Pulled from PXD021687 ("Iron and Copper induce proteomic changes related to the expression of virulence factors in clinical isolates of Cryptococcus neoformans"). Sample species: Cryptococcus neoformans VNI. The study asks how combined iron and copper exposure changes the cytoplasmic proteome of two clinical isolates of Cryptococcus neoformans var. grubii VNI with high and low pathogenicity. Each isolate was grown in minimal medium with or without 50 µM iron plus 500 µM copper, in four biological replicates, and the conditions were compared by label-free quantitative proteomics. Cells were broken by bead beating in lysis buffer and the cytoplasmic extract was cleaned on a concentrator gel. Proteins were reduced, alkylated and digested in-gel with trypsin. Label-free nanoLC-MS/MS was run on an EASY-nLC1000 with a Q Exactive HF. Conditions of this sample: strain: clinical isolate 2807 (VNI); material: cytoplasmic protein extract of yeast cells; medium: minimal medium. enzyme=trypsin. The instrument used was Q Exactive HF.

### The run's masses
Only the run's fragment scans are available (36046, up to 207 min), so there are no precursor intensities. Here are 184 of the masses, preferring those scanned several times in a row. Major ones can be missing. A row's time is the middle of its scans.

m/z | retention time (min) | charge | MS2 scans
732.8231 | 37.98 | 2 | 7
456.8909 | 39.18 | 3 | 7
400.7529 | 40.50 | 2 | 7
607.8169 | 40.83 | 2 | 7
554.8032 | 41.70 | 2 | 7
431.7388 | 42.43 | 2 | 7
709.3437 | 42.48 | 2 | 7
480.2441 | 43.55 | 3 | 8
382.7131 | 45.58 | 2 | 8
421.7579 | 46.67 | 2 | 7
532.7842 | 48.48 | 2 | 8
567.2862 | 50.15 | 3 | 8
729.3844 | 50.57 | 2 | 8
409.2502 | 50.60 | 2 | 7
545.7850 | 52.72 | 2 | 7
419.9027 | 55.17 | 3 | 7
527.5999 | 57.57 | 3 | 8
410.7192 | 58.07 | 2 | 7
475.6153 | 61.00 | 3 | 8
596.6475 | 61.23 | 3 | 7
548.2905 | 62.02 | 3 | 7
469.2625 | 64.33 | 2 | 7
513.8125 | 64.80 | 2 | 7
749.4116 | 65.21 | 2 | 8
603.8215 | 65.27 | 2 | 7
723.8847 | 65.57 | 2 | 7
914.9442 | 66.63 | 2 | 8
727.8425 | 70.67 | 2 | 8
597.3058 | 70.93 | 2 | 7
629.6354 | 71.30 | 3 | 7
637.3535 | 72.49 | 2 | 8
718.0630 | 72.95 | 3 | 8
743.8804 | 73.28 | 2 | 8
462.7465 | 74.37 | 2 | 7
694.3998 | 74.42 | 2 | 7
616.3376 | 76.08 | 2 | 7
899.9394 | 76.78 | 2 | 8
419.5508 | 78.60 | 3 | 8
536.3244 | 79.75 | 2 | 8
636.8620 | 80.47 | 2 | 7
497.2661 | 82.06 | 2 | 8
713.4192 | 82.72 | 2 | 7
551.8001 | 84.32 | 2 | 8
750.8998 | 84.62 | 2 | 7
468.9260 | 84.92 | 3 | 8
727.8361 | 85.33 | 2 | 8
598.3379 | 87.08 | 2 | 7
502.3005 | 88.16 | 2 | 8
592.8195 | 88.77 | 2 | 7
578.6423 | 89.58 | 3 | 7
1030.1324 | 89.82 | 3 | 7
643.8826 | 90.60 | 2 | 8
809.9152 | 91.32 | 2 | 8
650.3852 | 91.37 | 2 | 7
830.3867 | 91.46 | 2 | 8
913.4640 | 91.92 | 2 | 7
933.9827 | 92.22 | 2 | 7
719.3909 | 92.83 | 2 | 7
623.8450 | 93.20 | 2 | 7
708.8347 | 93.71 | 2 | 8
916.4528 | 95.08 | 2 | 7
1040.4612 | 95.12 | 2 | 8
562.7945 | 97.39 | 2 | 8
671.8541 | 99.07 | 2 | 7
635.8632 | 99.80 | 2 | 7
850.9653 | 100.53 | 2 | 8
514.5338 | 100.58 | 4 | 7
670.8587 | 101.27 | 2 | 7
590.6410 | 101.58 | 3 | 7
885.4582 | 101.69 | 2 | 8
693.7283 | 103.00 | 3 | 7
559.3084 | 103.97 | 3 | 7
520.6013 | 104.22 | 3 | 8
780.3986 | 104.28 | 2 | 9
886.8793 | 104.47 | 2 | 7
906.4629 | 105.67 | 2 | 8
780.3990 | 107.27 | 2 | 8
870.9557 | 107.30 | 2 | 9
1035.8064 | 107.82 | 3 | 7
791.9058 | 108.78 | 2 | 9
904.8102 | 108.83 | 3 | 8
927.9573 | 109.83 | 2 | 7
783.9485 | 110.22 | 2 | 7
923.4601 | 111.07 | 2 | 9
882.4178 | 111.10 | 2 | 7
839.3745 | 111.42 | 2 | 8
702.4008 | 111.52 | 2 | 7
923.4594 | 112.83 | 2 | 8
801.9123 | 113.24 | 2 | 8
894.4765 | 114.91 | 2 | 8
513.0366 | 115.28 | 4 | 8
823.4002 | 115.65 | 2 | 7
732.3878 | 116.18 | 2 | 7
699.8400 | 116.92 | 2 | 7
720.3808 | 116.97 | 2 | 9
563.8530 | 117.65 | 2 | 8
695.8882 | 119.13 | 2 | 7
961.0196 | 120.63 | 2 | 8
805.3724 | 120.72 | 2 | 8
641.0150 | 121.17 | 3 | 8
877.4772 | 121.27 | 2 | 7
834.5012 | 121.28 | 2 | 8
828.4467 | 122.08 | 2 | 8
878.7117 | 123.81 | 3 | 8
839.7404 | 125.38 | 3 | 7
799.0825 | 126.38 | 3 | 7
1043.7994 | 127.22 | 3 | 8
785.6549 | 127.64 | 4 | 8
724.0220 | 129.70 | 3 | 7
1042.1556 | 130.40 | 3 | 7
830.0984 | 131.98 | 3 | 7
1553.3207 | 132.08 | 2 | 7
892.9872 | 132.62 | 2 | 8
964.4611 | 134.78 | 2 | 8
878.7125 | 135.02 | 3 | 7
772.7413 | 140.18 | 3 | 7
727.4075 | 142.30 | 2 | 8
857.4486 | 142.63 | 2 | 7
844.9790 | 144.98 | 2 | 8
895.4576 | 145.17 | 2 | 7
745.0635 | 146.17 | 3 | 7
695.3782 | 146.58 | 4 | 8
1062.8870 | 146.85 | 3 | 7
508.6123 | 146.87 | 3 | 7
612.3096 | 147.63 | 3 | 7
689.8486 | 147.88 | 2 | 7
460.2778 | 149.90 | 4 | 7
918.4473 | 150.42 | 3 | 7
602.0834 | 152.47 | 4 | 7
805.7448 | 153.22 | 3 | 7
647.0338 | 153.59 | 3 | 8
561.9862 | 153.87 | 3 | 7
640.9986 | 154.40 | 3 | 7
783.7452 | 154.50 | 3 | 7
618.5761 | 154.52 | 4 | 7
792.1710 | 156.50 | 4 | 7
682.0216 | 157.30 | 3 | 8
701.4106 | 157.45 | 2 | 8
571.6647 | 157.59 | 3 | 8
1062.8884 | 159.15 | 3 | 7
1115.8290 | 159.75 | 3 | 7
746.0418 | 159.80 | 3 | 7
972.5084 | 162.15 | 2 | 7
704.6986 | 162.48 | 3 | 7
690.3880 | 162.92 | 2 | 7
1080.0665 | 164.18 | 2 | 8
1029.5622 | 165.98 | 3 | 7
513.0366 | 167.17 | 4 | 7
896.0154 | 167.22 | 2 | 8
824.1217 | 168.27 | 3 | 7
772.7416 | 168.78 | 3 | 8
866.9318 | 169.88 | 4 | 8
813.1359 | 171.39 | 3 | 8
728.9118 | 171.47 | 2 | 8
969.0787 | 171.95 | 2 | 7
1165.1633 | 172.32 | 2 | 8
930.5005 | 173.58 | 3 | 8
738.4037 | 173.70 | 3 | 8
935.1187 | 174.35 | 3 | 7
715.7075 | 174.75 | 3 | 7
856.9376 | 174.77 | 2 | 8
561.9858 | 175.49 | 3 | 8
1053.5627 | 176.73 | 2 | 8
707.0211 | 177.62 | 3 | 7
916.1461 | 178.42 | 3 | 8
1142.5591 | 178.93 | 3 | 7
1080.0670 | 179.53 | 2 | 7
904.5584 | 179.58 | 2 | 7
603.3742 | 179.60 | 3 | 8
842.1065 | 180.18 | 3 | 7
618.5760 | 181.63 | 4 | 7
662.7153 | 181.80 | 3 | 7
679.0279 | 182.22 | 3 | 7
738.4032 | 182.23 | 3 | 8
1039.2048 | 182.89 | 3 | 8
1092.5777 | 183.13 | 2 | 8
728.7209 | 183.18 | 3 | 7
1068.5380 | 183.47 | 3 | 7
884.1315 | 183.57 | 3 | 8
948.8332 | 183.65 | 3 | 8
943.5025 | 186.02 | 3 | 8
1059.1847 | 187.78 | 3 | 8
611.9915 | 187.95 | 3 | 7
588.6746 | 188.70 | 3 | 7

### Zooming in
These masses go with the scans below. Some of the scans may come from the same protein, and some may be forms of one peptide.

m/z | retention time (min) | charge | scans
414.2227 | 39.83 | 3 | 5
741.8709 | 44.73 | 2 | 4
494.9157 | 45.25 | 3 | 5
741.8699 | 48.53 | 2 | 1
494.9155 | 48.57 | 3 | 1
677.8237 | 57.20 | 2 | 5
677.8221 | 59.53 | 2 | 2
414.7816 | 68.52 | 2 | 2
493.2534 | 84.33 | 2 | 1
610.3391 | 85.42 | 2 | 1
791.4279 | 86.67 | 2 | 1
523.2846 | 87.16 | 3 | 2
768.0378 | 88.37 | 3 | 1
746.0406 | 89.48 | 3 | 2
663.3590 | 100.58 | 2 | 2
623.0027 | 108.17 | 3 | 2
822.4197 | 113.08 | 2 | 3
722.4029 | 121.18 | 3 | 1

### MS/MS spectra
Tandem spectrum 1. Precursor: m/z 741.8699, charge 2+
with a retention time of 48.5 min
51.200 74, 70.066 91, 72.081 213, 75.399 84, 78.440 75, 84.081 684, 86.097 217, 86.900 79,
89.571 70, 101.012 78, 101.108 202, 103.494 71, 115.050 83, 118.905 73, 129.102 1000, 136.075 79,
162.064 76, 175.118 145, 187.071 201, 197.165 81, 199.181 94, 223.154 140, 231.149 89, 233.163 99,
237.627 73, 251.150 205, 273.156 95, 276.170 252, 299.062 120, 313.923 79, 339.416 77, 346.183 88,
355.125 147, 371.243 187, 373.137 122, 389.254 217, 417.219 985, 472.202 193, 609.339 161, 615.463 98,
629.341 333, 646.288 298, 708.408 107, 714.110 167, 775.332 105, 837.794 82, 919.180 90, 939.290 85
Proposed peptides:
#1 KFIGYVEGGDAGNR: very high
Source protein: Large subunit ribosomal protein L7e (CNAG_00656, J9VM66)
Assigned peaks: y1 175.118, y3 346.183, y4 417.219, y7 646.288, y8 775.332, b2 276.170, b3 389.254, b5 609.339, b6 708.408, b3-H2O 371.243, a1 101.108, immonium V 72.081, immonium K-NH3 84.081, immonium L/I 86.097, immonium Y 136.075

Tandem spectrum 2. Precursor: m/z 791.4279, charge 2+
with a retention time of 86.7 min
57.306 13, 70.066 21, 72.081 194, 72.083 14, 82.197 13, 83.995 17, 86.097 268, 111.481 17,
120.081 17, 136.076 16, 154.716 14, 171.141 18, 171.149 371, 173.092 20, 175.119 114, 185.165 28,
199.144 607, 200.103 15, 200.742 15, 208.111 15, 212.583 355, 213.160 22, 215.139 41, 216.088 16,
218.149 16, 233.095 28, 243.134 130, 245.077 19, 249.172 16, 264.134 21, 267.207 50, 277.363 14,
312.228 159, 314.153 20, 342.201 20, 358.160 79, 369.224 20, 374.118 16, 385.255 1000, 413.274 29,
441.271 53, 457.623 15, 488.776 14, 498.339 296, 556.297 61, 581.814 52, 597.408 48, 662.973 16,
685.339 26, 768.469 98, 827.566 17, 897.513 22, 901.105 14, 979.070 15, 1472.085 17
Proposed peptides:
#1 VVIEDEEGNVLPIR: very high
Source protein: Acetyl-CoA carboxylase/biotin carboxylase (CNAG_05759, J9VTZ1)
Assigned peaks: y1 175.119, y3 385.255, y4 498.339, y5 597.408, y7 768.469, y8 897.513, b2 199.144, b3 312.228, b4 441.271, b5 556.297, b6 685.339, a2 171.149, a4 413.274, internal-VI-CO 185.165, internal-VI 213.160, internal-IE-CO 215.139, internal-IE 243.134, internal-ED 245.077, internal-VIE 342.201, internal-IED 358.160, internal-EDE 374.118, immonium P 70.066, immonium V 72.081, immonium L/I 86.097

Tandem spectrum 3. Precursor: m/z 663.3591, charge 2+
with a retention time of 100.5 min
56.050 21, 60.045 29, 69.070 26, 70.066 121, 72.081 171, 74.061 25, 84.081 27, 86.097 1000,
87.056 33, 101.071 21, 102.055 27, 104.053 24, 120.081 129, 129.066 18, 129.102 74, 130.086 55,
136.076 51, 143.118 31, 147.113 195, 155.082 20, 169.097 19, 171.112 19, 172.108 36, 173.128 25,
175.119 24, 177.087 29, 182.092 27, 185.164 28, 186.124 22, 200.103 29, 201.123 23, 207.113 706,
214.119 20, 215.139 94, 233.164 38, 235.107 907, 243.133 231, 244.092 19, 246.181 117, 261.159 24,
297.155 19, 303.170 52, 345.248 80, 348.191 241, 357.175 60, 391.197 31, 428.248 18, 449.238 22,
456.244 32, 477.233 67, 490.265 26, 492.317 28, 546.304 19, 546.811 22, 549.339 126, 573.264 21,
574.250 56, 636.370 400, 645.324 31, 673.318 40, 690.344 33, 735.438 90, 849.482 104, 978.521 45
Proposed peptides:
#1 SFIENVSGFVVK: very high
Source protein: Acetyl-CoA carboxylase/biotin carboxylase (CNAG_05759, J9VTZ1)
Assigned peaks: y1 147.113, y2 246.181, y3 345.248, y4 492.317, y5 549.339, y6 636.370, y7 735.438, y8 849.482, y9 978.521, y10^2+ 546.304, b2 235.107, b3 348.191, b4 477.233, b6 690.344, y1-H2O 129.102, y1-NH3 130.086, b5-H2O 573.264, b5-NH3 574.250, b6-NH3 673.318, a1 60.045, a2 207.113, a4 449.238, internal-NV-CO 186.124, internal-NV 214.119, internal-IE-CO 215.139, internal-FI-CO 233.164, internal-IE 243.133, internal-EN 244.092, internal-FI 261.159, internal-IEN 357.175, internal-VSGF 391.197, internal-IENV 456.244, immonium V 72.081, immonium K-NH3 84.081, immonium L/I 86.097, immonium N 87.056, immonium E 102.055, immonium F 120.081, y10^2+ isotope 546.811

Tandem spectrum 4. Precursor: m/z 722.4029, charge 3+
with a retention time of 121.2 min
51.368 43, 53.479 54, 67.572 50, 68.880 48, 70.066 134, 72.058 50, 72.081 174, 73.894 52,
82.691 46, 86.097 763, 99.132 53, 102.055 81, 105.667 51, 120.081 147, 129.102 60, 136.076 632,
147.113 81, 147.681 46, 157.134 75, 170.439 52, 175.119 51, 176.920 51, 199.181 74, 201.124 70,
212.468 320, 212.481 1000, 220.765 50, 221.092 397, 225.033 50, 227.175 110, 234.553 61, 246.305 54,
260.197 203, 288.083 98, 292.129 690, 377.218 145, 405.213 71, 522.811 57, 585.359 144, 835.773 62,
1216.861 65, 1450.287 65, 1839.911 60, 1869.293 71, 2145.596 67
Proposed peptides:
#1 YGALSIIDGAHAIGQIPLDIK: high
Source protein: Aminotransferase class V domain-containing protein (CNAG_06036, J9W2C4)
Assigned peaks: y1 147.113, y2 260.197, y5 585.359, b2 221.092, b3 292.129, b4 405.213, y1-H2O 129.102, a4 377.218, internal-II-CO 199.181, internal-LS 201.124, internal-II 227.175, immonium P 70.066, immonium L/I 86.097, immonium Y 136.076

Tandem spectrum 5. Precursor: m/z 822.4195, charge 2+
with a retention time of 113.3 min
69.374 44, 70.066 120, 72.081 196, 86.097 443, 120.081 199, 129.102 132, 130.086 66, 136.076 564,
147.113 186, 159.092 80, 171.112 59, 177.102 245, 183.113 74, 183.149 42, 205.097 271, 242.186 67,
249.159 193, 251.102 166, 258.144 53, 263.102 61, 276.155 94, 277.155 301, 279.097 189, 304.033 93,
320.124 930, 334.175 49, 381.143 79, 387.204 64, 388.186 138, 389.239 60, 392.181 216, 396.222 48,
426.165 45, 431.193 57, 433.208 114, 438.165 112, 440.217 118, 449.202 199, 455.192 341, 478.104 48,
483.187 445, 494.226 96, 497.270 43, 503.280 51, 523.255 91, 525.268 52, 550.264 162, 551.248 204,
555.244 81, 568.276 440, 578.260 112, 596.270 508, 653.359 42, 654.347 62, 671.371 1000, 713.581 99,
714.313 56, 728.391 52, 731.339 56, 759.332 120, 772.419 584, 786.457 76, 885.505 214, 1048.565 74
Proposed peptides:
#1 GFDYLYLTPANLEK: very high
Source protein: Acetyl-CoA carboxylase/biotin carboxylase (CNAG_05759, J9VTZ1)
Assigned peaks: y1 147.113, y2 276.155, y3 389.239, y4 503.280, y6 671.371, y7 772.419, y8 885.505, y9 1048.565, b2 205.097, b3 320.124, b4 483.187, b5 596.270, b6 759.332, y1-H2O 129.102, y1-NH3 130.086, y2-H2O 258.144, y6-H2O 653.359, y6-NH3 654.347, b5-H2O 578.260, a2 177.102, a4 455.192, a5 568.276, a6 731.339, internal-YL-CO 249.159, internal-DY-CO 251.102, internal-FD 263.102, internal-YL 277.155, internal-DY 279.097, internal-DYL 392.181, internal-PANL 396.222, internal-FDY 426.165, internal-YLY 440.217, internal-PANLE 525.268, internal-DYLY 555.244, immonium P 70.066, immonium L/I 86.097, immonium F 120.081, immonium Y 136.076

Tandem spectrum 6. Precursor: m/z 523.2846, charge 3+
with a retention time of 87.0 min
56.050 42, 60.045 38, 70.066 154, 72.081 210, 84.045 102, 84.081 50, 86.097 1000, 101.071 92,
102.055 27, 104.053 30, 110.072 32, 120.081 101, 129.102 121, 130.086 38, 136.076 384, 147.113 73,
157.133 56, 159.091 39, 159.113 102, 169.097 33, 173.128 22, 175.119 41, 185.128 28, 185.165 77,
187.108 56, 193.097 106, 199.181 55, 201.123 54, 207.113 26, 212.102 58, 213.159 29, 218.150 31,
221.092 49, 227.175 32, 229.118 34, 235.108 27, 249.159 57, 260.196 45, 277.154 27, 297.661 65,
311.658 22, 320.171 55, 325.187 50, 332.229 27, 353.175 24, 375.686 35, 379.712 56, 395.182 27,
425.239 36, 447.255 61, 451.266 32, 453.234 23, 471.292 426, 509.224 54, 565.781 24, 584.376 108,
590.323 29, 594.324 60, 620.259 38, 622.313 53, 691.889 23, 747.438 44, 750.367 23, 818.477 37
Proposed peptides:
#1 AWHNLQAYLPNIK: very high
Source protein: Acetyl-CoA carboxylase/biotin carboxylase (CNAG_05759, J9VTZ1)
Assigned peaks: y1 147.113, y2 260.196, y4 471.292, y5 584.376, y6 747.438, y7 818.477, b3 395.182, b4 509.224, b5 622.313, b5^2+ 311.658, b6 750.367, b6^2+ 375.686, y1-H2O 129.102, y1-NH3 130.086, internal-AY-CO 207.113, internal-PN 212.102, internal-AY 235.108, internal-YL-CO 249.159, internal-YL 277.154, internal-LPN 325.187, immonium P 70.066, immonium Q-NH3 84.045, immonium K-NH3 84.081, immonium L/I 86.097, immonium Q 101.071, immonium H 110.072, immonium Y 136.076, immonium W 159.091

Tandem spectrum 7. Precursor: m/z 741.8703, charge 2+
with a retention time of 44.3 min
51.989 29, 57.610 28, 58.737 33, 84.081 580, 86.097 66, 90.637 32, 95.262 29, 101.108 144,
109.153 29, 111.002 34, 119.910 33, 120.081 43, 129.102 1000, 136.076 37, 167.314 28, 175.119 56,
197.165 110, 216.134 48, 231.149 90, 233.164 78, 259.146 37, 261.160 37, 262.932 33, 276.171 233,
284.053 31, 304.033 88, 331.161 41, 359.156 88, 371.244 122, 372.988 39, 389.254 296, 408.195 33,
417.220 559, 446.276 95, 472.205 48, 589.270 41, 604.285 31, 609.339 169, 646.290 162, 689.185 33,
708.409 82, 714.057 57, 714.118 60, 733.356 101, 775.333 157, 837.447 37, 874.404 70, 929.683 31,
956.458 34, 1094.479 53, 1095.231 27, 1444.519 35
Same precursor as scan 1, but 4 min earlier. The peaks in common include scan 1's b2, b3, b5, b6, y1, y4, y7 and y8.
Proposed peptides:
#1 KFIGYVEGGDAGNR: very high
Source protein: Large subunit ribosomal protein L7e (CNAG_00656, J9VM66)
Assigned peaks: y1 175.119, y4 417.220, y6 589.270, y7 646.290, y8 775.333, y9 874.404, y11 1094.479, y12^2+ 604.285, b2 276.171, b3 389.254, b4 446.276, b5 609.339, b6 708.409, b7 837.447, b2-NH3 259.146, b3-H2O 371.244, a1 101.108, prec-NH3^2+ 733.356, internal-FI-CO 233.164, internal-FI 261.160, immonium K-NH3 84.081, immonium L/I 86.097, immonium F 120.081, immonium Y 136.076

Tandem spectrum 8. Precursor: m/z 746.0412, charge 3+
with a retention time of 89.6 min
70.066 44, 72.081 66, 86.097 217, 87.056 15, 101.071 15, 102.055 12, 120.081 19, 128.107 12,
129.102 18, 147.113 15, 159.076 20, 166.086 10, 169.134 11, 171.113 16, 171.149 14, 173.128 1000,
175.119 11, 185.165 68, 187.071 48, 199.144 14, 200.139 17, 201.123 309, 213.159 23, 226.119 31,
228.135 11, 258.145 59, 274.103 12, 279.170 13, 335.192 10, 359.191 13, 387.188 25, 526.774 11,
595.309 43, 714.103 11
Proposed peptides:
#1 SIGESGQFHLQPVNFPYSTK: high
Source protein: Acetyl-CoA carboxylase/biotin carboxylase (CNAG_05759, J9VTZ1)
Assigned peaks: y1 147.113, y3 335.192, y5 595.309, y9^2+ 526.774, b2 201.123, b3 258.145, b4 387.188, y1-H2O 129.102, a2 173.128, a4 359.191, internal-GE-CO 159.076, internal-IG 171.113, internal-GE 187.071, internal-QP 226.119, internal-GES 274.103, immonium P 70.066, immonium V 72.081, immonium L/I 86.097, immonium N 87.056, immonium Q 101.071, immonium E 102.055, immonium F 120.081

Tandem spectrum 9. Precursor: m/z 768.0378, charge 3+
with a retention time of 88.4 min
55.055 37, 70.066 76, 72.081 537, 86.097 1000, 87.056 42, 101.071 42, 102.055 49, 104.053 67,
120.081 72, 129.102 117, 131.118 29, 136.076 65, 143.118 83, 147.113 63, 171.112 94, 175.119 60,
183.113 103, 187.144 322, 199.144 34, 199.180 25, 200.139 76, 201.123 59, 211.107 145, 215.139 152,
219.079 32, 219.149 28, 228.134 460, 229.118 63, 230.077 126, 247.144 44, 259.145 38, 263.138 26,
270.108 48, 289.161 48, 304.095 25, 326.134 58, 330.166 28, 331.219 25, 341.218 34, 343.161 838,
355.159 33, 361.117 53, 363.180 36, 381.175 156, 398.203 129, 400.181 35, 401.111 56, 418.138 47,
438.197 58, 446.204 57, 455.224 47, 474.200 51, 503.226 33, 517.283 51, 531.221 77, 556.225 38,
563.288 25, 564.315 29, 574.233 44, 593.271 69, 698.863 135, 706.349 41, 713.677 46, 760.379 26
Proposed peptides:
#1 LNDMGPGSVITDEIEVDGERR: high
Source protein: Acetyl-CoA carboxylase/biotin carboxylase (CNAG_05759, J9VTZ1)
Assigned peaks: y1 175.119, y2 331.219, y4 517.283, y4^2+ 259.145, b2 228.134, b3 343.161, b4 474.200, b5 531.221, b2-NH3 211.107, b3-NH3 326.134, a2 200.139, a4 446.204, a5 503.226, internal-IT-CO 187.144, internal-EV-CO 201.123, internal-IT 215.139, internal-EV 229.118, internal-ND 230.077, internal-DMG 304.095, internal-ITD 330.166, internal-NDM 361.117, internal-NDMG 418.138, immonium P 70.066, immonium V 72.081, immonium L/I 86.097, immonium N 87.056, immonium E 102.055, immonium M 104.053

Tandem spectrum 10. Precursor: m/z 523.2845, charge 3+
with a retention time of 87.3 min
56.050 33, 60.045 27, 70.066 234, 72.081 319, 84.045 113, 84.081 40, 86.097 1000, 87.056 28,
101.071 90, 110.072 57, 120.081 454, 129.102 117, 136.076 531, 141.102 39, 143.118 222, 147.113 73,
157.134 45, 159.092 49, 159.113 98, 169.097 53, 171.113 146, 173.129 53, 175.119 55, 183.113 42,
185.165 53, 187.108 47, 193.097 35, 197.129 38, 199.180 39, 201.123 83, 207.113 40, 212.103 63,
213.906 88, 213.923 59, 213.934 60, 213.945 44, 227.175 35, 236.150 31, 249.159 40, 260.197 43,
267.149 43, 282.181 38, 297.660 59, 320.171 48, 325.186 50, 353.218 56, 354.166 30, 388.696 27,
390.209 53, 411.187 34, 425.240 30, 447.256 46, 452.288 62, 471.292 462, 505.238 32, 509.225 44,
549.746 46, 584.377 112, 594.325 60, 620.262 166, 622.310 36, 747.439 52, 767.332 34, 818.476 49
Same precursor as scan 6 and at about the same time. Shared peaks include that scan's b4, b5, y1, y2, y4, y5, y6 and y7.
Proposed peptides:
#1 AWHNLQAYLPNIK: very high
Source protein: Acetyl-CoA carboxylase/biotin carboxylase (CNAG_05759, J9VTZ1)
Assigned peaks: y1 147.113, y2 260.197, y4 471.292, y4^2+ 236.150, y5 584.377, y6 747.439, y7 818.476, b4 509.225, b5 622.310, y1-H2O 129.102, internal-PN 212.103, internal-LPN 325.186, immonium P 70.066, immonium Q-NH3 84.045, immonium K-NH3 84.081, immonium L/I 86.097, immonium N 87.056, immonium Q 101.071, immonium H 110.072, immonium Y 136.076, immonium W 159.092

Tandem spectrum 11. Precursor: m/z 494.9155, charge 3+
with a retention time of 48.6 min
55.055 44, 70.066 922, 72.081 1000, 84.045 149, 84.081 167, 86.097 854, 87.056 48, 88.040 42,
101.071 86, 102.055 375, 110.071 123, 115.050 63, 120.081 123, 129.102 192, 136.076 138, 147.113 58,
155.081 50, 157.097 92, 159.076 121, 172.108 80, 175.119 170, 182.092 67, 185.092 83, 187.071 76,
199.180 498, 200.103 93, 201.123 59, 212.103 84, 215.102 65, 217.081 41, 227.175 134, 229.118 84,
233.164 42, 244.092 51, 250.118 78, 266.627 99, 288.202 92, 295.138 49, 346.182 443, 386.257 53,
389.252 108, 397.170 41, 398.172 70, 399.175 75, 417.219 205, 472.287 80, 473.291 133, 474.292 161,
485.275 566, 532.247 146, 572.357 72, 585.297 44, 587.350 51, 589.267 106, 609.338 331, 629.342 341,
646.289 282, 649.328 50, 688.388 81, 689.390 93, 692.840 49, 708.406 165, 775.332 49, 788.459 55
Same neutral mass as scan 1, in a different charge state and at about the same time. Recurring here: scan 1's b3, b5, b6, y1, y3, y4, y7 and y8.
Proposed peptides:
#1 KFIGYVEGGDAGNR: very high
Source protein: Large subunit ribosomal protein L7e (CNAG_00656, J9VM66)
Assigned peaks: y1 175.119, y3 346.182, y4 417.219, y5 532.247, y5^2+ 266.627, y6 589.267, y6^2+ 295.138, y7 646.289, y8 775.332, b3 389.252, b5 609.338, b6 708.406, internal-GG 115.050, internal-EG-CO 159.076, internal-EG 187.071, internal-VE-CO 201.123, internal-VE 229.118, internal-EGG 244.092, immonium V 72.081, immonium E-H2O 84.045, immonium K-NH3 84.081, immonium L/I 86.097, immonium N 87.056, immonium D 88.040, immonium E 102.055, immonium F 120.081, immonium Y 136.076

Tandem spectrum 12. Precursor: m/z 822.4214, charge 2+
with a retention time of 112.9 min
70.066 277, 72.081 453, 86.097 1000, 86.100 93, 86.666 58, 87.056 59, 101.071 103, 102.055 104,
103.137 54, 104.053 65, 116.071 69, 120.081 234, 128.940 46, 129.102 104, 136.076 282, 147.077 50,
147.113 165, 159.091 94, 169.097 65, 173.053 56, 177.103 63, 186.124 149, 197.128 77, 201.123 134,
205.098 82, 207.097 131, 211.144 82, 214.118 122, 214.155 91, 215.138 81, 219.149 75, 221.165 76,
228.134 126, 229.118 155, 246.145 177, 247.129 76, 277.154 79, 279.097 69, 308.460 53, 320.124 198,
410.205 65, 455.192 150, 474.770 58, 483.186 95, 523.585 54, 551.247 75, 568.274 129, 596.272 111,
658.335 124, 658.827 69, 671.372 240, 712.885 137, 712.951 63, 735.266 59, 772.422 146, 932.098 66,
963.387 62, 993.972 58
The same precursor as scan 5 and at about the same time. The peaks in common include that scan's b2, b3, b4, b5, y1, y6 and y7.
Proposed peptides:
#1 GFDYLYLTPANLEK: very high
Source protein: Acetyl-CoA carboxylase/biotin carboxylase (CNAG_05759, J9VTZ1)
Assigned peaks: y1 147.113, y6 671.372, y7 772.422, b2 205.098, b3 320.124, b4 483.186, b5 596.272, y1-H2O 129.102, a2 177.103, a4 455.192, a5 568.274, immonium P 70.066, immonium L/I 86.097, immonium N 87.056, immonium E 102.055, immonium F 120.081, immonium Y 136.076

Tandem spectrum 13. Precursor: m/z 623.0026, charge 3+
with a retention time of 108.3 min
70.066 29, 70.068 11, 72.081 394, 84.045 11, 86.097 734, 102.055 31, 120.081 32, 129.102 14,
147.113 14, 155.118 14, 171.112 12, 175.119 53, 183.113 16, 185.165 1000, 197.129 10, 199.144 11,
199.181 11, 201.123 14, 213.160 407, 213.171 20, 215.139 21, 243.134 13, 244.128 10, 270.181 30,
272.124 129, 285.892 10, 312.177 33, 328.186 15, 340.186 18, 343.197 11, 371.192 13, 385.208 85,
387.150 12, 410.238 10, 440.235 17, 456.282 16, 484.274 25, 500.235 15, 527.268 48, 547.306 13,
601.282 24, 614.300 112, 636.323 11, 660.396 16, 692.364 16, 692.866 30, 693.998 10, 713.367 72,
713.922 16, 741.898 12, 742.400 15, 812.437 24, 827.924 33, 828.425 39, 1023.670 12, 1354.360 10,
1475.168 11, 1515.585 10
Proposed peptides:
#1 LVGDVLDTLEVVSSQHR: very high
Source protein: Acetyl-CoA carboxylase/biotin carboxylase (CNAG_05759, J9VTZ1)
Assigned peaks: y1 175.119, y2 312.177, y3 440.235, y4 527.268, y5 614.300, y6 713.367, y7 812.437, y12^2+ 692.364, y13^2+ 741.898, y15^2+ 827.924, b2 213.160, b3 270.181, b4 385.208, b5 484.274, a2 185.165, a5 456.282, internal-TL-H2O 197.129, internal-VV 199.144, internal-TL 215.139, internal-LE 243.134, internal-VGD 272.124, internal-DVL 328.186, internal-VGDV 371.192, immonium V 72.081, immonium E-H2O 84.045, immonium L/I 86.097, immonium E 102.055, y13^2+ isotope 742.400, y15^2+ isotope 828.425

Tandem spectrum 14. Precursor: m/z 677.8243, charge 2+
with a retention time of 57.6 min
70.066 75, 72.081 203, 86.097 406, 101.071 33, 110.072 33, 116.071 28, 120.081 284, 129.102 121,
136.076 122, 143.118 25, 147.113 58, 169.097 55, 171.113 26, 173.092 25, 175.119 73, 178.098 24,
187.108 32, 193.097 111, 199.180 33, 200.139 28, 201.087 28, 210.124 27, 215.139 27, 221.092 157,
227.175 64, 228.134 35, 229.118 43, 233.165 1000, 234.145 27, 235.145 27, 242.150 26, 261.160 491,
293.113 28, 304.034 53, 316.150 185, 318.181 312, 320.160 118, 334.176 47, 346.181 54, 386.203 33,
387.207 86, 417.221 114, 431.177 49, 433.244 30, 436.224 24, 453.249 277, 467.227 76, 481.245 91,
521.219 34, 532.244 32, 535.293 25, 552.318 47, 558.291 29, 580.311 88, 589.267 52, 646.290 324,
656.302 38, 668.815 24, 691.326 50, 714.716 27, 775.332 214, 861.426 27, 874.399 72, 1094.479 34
Against scan 11, the neutral mass is about 128.09 Da lighter. Shared peaks include that scan's y1, y3, y4, y5, y6, y7 and y8. Moved by the same mass: that scan's b3 to 261.160 (b2 here), b5 to 481.245 (b4 here), b6 to 580.311 (b5 here).
Proposed peptides:
#1 FIGYVEGGDAGNR: very high
Source protein: Large subunit ribosomal protein L7e (CNAG_00656, J9VM66)
Assigned peaks: y1 175.119, y3 346.181, y4 417.221, y5 532.244, y6 589.267, y7 646.290, y8 775.332, y9 874.399, y11 1094.479, b2 261.160, b3 318.181, b4 481.245, b5 580.311, a2 233.165, a4 453.249, a5 552.318, prec-H2O^2+ 668.815, internal-IG-CO 143.118, internal-IG 171.113, internal-GY-CO 193.097, internal-GY 221.092, internal-VE 229.118, internal-GYV 320.160, internal-IGY 334.176, internal-IGYV 433.244, immonium V 72.081, immonium L/I 86.097, immonium F 120.081, immonium Y 136.076

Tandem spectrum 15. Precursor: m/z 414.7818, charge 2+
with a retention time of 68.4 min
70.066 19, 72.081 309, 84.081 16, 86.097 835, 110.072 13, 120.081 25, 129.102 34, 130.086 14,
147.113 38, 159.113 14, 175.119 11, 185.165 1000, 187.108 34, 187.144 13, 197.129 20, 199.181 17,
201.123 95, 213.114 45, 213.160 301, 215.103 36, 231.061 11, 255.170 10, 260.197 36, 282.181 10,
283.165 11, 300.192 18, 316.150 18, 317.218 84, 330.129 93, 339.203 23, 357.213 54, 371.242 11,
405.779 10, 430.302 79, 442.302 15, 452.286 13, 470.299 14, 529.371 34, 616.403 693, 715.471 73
Proposed peptides:
#1 LVSVIGLK: very high
Source protein: Acetyl-CoA carboxylase/biotin carboxylase (CNAG_05759, J9VTZ1)
Assigned peaks: y1 147.113, y2 260.197, y3 317.218, y4 430.302, y5 529.371, y6 616.403, y7 715.471, b2 213.160, b3 300.192, y1-H2O 129.102, y1-NH3 130.086, b3-H2O 282.181, a2 185.165, prec-H2O^2+ 405.779, internal-VS-CO 159.113, internal-VS 187.108, internal-SVIG 357.213, immonium V 72.081, immonium K-NH3 84.081, immonium L/I 86.097

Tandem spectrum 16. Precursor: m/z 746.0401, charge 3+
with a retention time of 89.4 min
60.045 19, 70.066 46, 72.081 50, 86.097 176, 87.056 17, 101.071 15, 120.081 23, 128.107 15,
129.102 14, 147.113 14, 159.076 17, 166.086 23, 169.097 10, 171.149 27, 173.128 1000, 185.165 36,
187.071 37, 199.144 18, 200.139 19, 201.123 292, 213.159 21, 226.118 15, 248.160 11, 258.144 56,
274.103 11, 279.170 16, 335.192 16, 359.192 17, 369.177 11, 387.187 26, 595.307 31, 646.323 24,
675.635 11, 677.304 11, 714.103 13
Same precursor as scan 8 and at about the same time. Shared peaks include scan 8's b2, b3, b4, y1, y3 and y5.
Proposed peptides:
#1 SIGESGQFHLQPVNFPYSTK: high
Source protein: Acetyl-CoA carboxylase/biotin carboxylase (CNAG_05759, J9VTZ1)
Assigned peaks: y1 147.113, y2 248.160, y3 335.192, y5 595.307, b2 201.123, b3 258.144, b4 387.187, y1-H2O 129.102, b4-H2O 369.177, a1 60.045, a2 173.128, a4 359.192, internal-GE-CO 159.076, internal-GE 187.071, internal-QP 226.118, internal-GES 274.103, immonium P 70.066, immonium V 72.081, immonium L/I 86.097, immonium N 87.056, immonium Q 101.071, immonium F 120.081

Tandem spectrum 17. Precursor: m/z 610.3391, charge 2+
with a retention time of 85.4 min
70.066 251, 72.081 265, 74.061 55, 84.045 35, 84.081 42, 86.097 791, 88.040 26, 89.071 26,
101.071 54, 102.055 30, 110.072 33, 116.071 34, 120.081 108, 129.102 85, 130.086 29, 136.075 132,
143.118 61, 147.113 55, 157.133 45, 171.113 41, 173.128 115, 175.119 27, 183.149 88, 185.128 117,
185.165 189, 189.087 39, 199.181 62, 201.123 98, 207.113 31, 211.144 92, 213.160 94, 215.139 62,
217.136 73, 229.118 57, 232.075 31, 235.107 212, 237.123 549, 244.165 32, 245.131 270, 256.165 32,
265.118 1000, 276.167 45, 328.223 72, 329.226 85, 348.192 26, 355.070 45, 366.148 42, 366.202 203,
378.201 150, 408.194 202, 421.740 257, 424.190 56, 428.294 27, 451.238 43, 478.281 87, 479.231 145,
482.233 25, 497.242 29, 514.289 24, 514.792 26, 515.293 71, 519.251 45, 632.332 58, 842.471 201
Proposed peptides:
#1 TYLPLLNETR: very high
Source protein: Aminotransferase class V domain-containing protein (CNAG_06036, J9W2C4)
Assigned peaks: y1 175.119, y2 276.167, y4 519.251, y5 632.332, y7 842.471, y7^2+ 421.740, y8^2+ 478.281, b2 265.118, b3 378.201, a1 74.061, a2 237.123, internal-LP-CO 183.149, internal-LP 211.144, immonium P 70.066, immonium E-H2O 84.045, immonium L/I 86.097, immonium E 102.055, immonium Y 136.075

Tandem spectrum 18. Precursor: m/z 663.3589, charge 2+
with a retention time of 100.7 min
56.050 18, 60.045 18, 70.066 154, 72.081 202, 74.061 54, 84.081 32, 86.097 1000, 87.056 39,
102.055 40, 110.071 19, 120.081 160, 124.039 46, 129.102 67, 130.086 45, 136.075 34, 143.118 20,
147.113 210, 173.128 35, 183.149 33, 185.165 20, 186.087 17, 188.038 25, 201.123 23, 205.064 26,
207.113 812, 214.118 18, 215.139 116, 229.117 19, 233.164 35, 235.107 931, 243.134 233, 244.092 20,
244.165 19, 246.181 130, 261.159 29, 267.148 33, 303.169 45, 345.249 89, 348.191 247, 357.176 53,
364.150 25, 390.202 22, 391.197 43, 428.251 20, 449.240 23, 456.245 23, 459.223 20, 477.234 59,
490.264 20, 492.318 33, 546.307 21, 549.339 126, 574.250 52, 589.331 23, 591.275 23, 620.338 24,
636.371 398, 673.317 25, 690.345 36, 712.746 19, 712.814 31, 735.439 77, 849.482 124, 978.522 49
The same precursor as scan 3 and at about the same time. Recurring here: that scan's y3, y4, y5, y6, y7, y8, y9 and y10^2+.
Proposed peptides:
#1 SFIENVSGFVVK: very high
Source protein: Acetyl-CoA carboxylase/biotin carboxylase (CNAG_05759, J9VTZ1)
Assigned peaks: y1 147.113, y2 246.181, y3 345.249, y4 492.318, y5 549.339, y6 636.371, y7 735.439, y8 849.482, y9 978.522, y10^2+ 546.307, b2 235.107, b3 348.191, b4 477.234, b5 591.275, b6 690.345, y1-H2O 129.102, y1-NH3 130.086, b4-H2O 459.223, b5-NH3 574.250, b6-NH3 673.317, a1 60.045, a2 207.113, a4 449.240, internal-NV 214.118, internal-IE-CO 215.139, internal-FI-CO 233.164, internal-IE 243.134, internal-EN 244.092, internal-FI 261.159, internal-IEN 357.176, internal-FIE 390.202, internal-VSGF 391.197, internal-IENV 456.245, immonium V 72.081, immonium K-NH3 84.081, immonium L/I 86.097, immonium N 87.056, immonium E 102.055, immonium F 120.081

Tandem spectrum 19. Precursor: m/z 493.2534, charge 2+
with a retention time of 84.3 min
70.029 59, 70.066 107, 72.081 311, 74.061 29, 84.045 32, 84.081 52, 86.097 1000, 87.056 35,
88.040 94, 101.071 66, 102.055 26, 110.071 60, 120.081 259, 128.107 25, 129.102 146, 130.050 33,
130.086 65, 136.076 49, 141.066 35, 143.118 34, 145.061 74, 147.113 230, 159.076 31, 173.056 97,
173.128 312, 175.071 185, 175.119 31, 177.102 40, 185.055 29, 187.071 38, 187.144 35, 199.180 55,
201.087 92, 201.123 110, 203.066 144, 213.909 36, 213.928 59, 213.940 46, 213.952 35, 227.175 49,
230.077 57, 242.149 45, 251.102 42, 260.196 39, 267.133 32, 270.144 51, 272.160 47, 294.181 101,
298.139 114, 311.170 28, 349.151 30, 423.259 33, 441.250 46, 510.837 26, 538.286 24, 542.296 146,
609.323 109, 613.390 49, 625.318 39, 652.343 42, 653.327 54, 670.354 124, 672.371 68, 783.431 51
Proposed peptides:
#1 DSLQTFFK: very high
Source protein: Acetyl-CoA carboxylase/biotin carboxylase (CNAG_05759, J9VTZ1)
Assigned peaks: y1 147.113, y2 294.181, y3 441.250, y4 542.296, y5 670.354, y6 783.431, b2 203.066, y1-H2O 129.102, y1-NH3 130.086, y5-H2O 652.343, y5-NH3 653.327, b2-H2O 185.055, b3-H2O 298.139, a1 88.040, a2 175.071, internal-SL-CO 173.128, internal-SL 201.123, internal-LQ 242.149, immonium T 74.061, immonium Q-NH3 84.045, immonium K-NH3 84.081, immonium L/I 86.097, immonium Q 101.071, immonium F 120.081
Likely also present: DGGFADYIK/2 at m/z 493.23, with b2 173.056, b3 230.077, y2 260.196, y3 423.259, y4 538.286, y5 609.323

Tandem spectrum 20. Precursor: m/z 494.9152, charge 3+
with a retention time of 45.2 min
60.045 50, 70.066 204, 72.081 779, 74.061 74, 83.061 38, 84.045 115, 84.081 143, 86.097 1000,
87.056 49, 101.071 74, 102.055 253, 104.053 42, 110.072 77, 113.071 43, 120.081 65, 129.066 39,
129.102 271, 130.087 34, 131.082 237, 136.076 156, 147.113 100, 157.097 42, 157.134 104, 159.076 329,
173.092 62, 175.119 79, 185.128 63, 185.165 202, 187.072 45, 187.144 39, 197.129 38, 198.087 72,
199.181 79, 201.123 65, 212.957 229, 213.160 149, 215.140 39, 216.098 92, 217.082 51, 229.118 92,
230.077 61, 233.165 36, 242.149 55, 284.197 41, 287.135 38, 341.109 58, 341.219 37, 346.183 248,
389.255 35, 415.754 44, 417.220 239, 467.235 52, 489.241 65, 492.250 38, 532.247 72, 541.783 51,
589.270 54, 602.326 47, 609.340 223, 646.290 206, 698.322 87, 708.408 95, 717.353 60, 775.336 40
The same precursor as scan 11, but 3 min earlier. The peaks in common include scan 11's b6, y1, y3, y4, y5, y6, y7 and y8.
Proposed peptides:
#1 KFIGYVEGGDAGNR: very high
Source protein: Large subunit ribosomal protein L7e (CNAG_00656, J9VM66)
Assigned peaks: y1 175.119, y3 346.183, y4 417.220, y5 532.247, y6 589.270, y7 646.290, y8 775.336, b3 389.255, b5 609.340, b6 708.408, prec-NH3^3+ 489.241, internal-AG-CO 101.071, internal-AG 129.066, internal-EG-CO 159.076, internal-EG 187.072, internal-VE-CO 201.123, internal-VE 229.118, internal-GGD 230.077, immonium V 72.081, immonium E-H2O 84.045, immonium K-NH3 84.081, immonium L/I 86.097, immonium N 87.056, immonium E 102.055, immonium F 120.081, immonium Y 136.076

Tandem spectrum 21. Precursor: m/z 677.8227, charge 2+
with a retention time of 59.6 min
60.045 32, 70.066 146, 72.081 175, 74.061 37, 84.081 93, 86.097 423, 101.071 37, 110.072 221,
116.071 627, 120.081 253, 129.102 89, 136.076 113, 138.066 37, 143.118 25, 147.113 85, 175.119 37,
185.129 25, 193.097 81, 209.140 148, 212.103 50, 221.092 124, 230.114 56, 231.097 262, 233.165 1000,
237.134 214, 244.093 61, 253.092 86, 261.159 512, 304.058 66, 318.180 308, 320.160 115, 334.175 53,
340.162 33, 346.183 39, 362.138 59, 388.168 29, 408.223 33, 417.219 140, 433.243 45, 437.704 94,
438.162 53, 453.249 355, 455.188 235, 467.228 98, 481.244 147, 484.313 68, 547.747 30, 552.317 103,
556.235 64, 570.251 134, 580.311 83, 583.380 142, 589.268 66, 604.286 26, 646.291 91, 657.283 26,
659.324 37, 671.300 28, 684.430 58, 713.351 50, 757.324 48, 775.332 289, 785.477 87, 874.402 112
The same precursor as scan 14, but 2 min later. Shared peaks include scan 14's b5, y1, y3, y4, y6, y7, y8 and y9.
Proposed peptides:
#1 FIGYVEGGDAGNR: very high
Source protein: Large subunit ribosomal protein L7e (CNAG_00656, J9VM66)
Assigned peaks: y1 175.119, y3 346.183, y4 417.219, y6 589.268, y7 646.291, y8 775.332, y8^2+ 388.168, y9 874.402, y9^2+ 437.704, y11^2+ 547.747, y12^2+ 604.286, b2 261.159, b3 318.180, b4 481.244, b5 580.311, y8-H2O 757.324, a2 233.165, a4 453.249, a5 552.317, internal-GY-CO 193.097, internal-GY 221.092, internal-EGG 244.093, internal-GYV 320.160, internal-IGY 334.175, internal-IGYV 433.243, immonium V 72.081, immonium L/I 86.097, immonium F 120.081, immonium Y 136.076

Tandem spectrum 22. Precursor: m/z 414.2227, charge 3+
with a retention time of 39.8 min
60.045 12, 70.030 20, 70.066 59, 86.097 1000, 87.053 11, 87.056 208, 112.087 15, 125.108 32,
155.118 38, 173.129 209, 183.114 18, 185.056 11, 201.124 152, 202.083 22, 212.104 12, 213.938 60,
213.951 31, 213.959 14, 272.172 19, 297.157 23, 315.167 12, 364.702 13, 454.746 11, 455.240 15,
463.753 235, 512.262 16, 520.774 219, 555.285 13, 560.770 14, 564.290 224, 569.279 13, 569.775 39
Proposed peptides:
#1 LSNPTGGWRPR: very high
Source protein: Large subunit ribosomal protein L7e (CNAG_00656, J9VM66)
Assigned peaks: y2 272.172, y6^2+ 364.702, y8^2+ 463.753, y9^2+ 520.774, y10^2+ 564.290, b2 201.124, b3 315.167, y8-H2O^2+ 454.746, y8-NH3^2+ 455.240, y9-NH3^2+ 512.262, y10-H2O^2+ 555.285, b2-H2O 183.114, b3-H2O 297.157, a2 173.129, internal-SN 202.083, internal-NP 212.104, immonium S 60.045, immonium P 70.066, immonium L/I 86.097, immonium N 87.056, immonium R-NH3 112.087

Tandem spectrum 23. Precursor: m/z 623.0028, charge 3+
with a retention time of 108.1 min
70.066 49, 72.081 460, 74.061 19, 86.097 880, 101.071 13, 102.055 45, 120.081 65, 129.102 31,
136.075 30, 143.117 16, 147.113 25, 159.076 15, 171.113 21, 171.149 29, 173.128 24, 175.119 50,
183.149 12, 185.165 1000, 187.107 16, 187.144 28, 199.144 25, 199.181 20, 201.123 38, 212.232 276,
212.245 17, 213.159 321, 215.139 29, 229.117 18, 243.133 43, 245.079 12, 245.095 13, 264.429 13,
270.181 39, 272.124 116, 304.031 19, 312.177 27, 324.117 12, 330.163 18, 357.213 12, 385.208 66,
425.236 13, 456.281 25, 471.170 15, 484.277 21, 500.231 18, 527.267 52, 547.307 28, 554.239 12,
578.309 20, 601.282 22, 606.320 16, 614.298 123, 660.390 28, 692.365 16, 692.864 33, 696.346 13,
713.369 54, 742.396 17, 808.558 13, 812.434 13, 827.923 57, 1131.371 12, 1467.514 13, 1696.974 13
The same precursor as scan 13 and at about the same time. Recurring here: that scan's y1, y2, y4, y5, y6, y7, y12^2+ and y15^2+.
Proposed peptides:
#1 LVGDVLDTLEVVSSQHR: very high
Source protein: Acetyl-CoA carboxylase/biotin carboxylase (CNAG_05759, J9VTZ1)
Assigned peaks: y1 175.119, y2 312.177, y4 527.267, y5 614.298, y6 713.369, y7 812.434, y10^2+ 578.309, y12^2+ 692.365, y15^2+ 827.923, b2 213.159, b3 270.181, b4 385.208, b5 484.277, y6-NH3 696.346, a2 185.165, a4 357.213, a5 456.281, internal-VV-CO 171.149, internal-VS 187.107, internal-TL-CO 187.144, internal-VV 199.144, internal-LD-CO 201.123, internal-TL 215.139, internal-LD 229.117, internal-LE 243.133, internal-VGD 272.124, internal-LDT 330.163, immonium V 72.081, immonium T 74.061, immonium L/I 86.097, immonium Q 101.071, immonium E 102.055

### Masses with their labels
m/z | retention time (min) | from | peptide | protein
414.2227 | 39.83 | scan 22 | LSNPTGGWRPR | Large subunit ribosomal protein L7e (J9VM66)
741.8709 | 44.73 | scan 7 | KFIGYVEGGDAGNR | Large subunit ribosomal protein L7e (J9VM66)
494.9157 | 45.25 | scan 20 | KFIGYVEGGDAGNR | Large subunit ribosomal protein L7e (J9VM66)
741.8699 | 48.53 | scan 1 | KFIGYVEGGDAGNR | Large subunit ribosomal protein L7e (J9VM66)
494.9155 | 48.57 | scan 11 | KFIGYVEGGDAGNR | Large subunit ribosomal protein L7e (J9VM66)
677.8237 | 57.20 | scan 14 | FIGYVEGGDAGNR | Large subunit ribosomal protein L7e (J9VM66)
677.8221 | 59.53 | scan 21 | FIGYVEGGDAGNR | Large subunit ribosomal protein L7e (J9VM66)
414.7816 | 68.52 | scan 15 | LVSVIGLK | Acetyl-CoA carboxylase/biotin carboxylase (J9VTZ1)
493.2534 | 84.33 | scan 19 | DSLQTFFK | Acetyl-CoA carboxylase/biotin carboxylase (J9VTZ1)
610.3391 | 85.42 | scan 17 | TYLPLLNETR | Aminotransferase class V domain-containing protein (J9W2C4)
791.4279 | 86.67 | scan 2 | VVIEDEEGNVLPIR | Acetyl-CoA carboxylase/biotin carboxylase (J9VTZ1)
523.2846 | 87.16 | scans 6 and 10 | AWHNLQAYLPNIK | Acetyl-CoA carboxylase/biotin carboxylase (J9VTZ1)
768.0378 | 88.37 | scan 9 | LNDMGPGSVITDEIEVDGERR | Acetyl-CoA carboxylase/biotin carboxylase (J9VTZ1)
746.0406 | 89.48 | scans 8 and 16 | SIGESGQFHLQPVNFPYSTK | Acetyl-CoA carboxylase/biotin carboxylase (J9VTZ1)
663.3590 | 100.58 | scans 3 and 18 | SFIENVSGFVVK | Acetyl-CoA carboxylase/biotin carboxylase (J9VTZ1)
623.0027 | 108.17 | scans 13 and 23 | LVGDVLDTLEVVSSQHR | Acetyl-CoA carboxylase/biotin carboxylase (J9VTZ1)
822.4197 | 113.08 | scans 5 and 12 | GFDYLYLTPANLEK | Acetyl-CoA carboxylase/biotin carboxylase (J9VTZ1)
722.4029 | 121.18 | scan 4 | YGALSIIDGAHAIGQIPLDIK | Aminotransferase class V domain-containing protein (J9W2C4)

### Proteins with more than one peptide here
- Scans 1, 7, 11, 14, 20, 21 and 22: 3 peptides of Large subunit ribosomal protein L7e (CNAG_00656, J9VM66). These scans cover residues 214-238 of its 250 residues.
- Scans 2, 3, 5, 6, 8, 9, 10, 12, 13, 15, 16, 18, 19 and 23: 9 peptides of Acetyl-CoA carboxylase/biotin carboxylase (CNAG_05759, J9VTZ1). These scans cover residues 604-611, 1361-1377, 1426-1451, 1469-1488, 1520-1532, 1653-1687 and 1690-1697 of its 2237 residues.
- Scans 4 and 17: 2 peptides of Aminotransferase class V domain-containing protein (CNAG_06036, J9W2C4). These scans cover residues 295-304 and 445-465 of its 691 residues.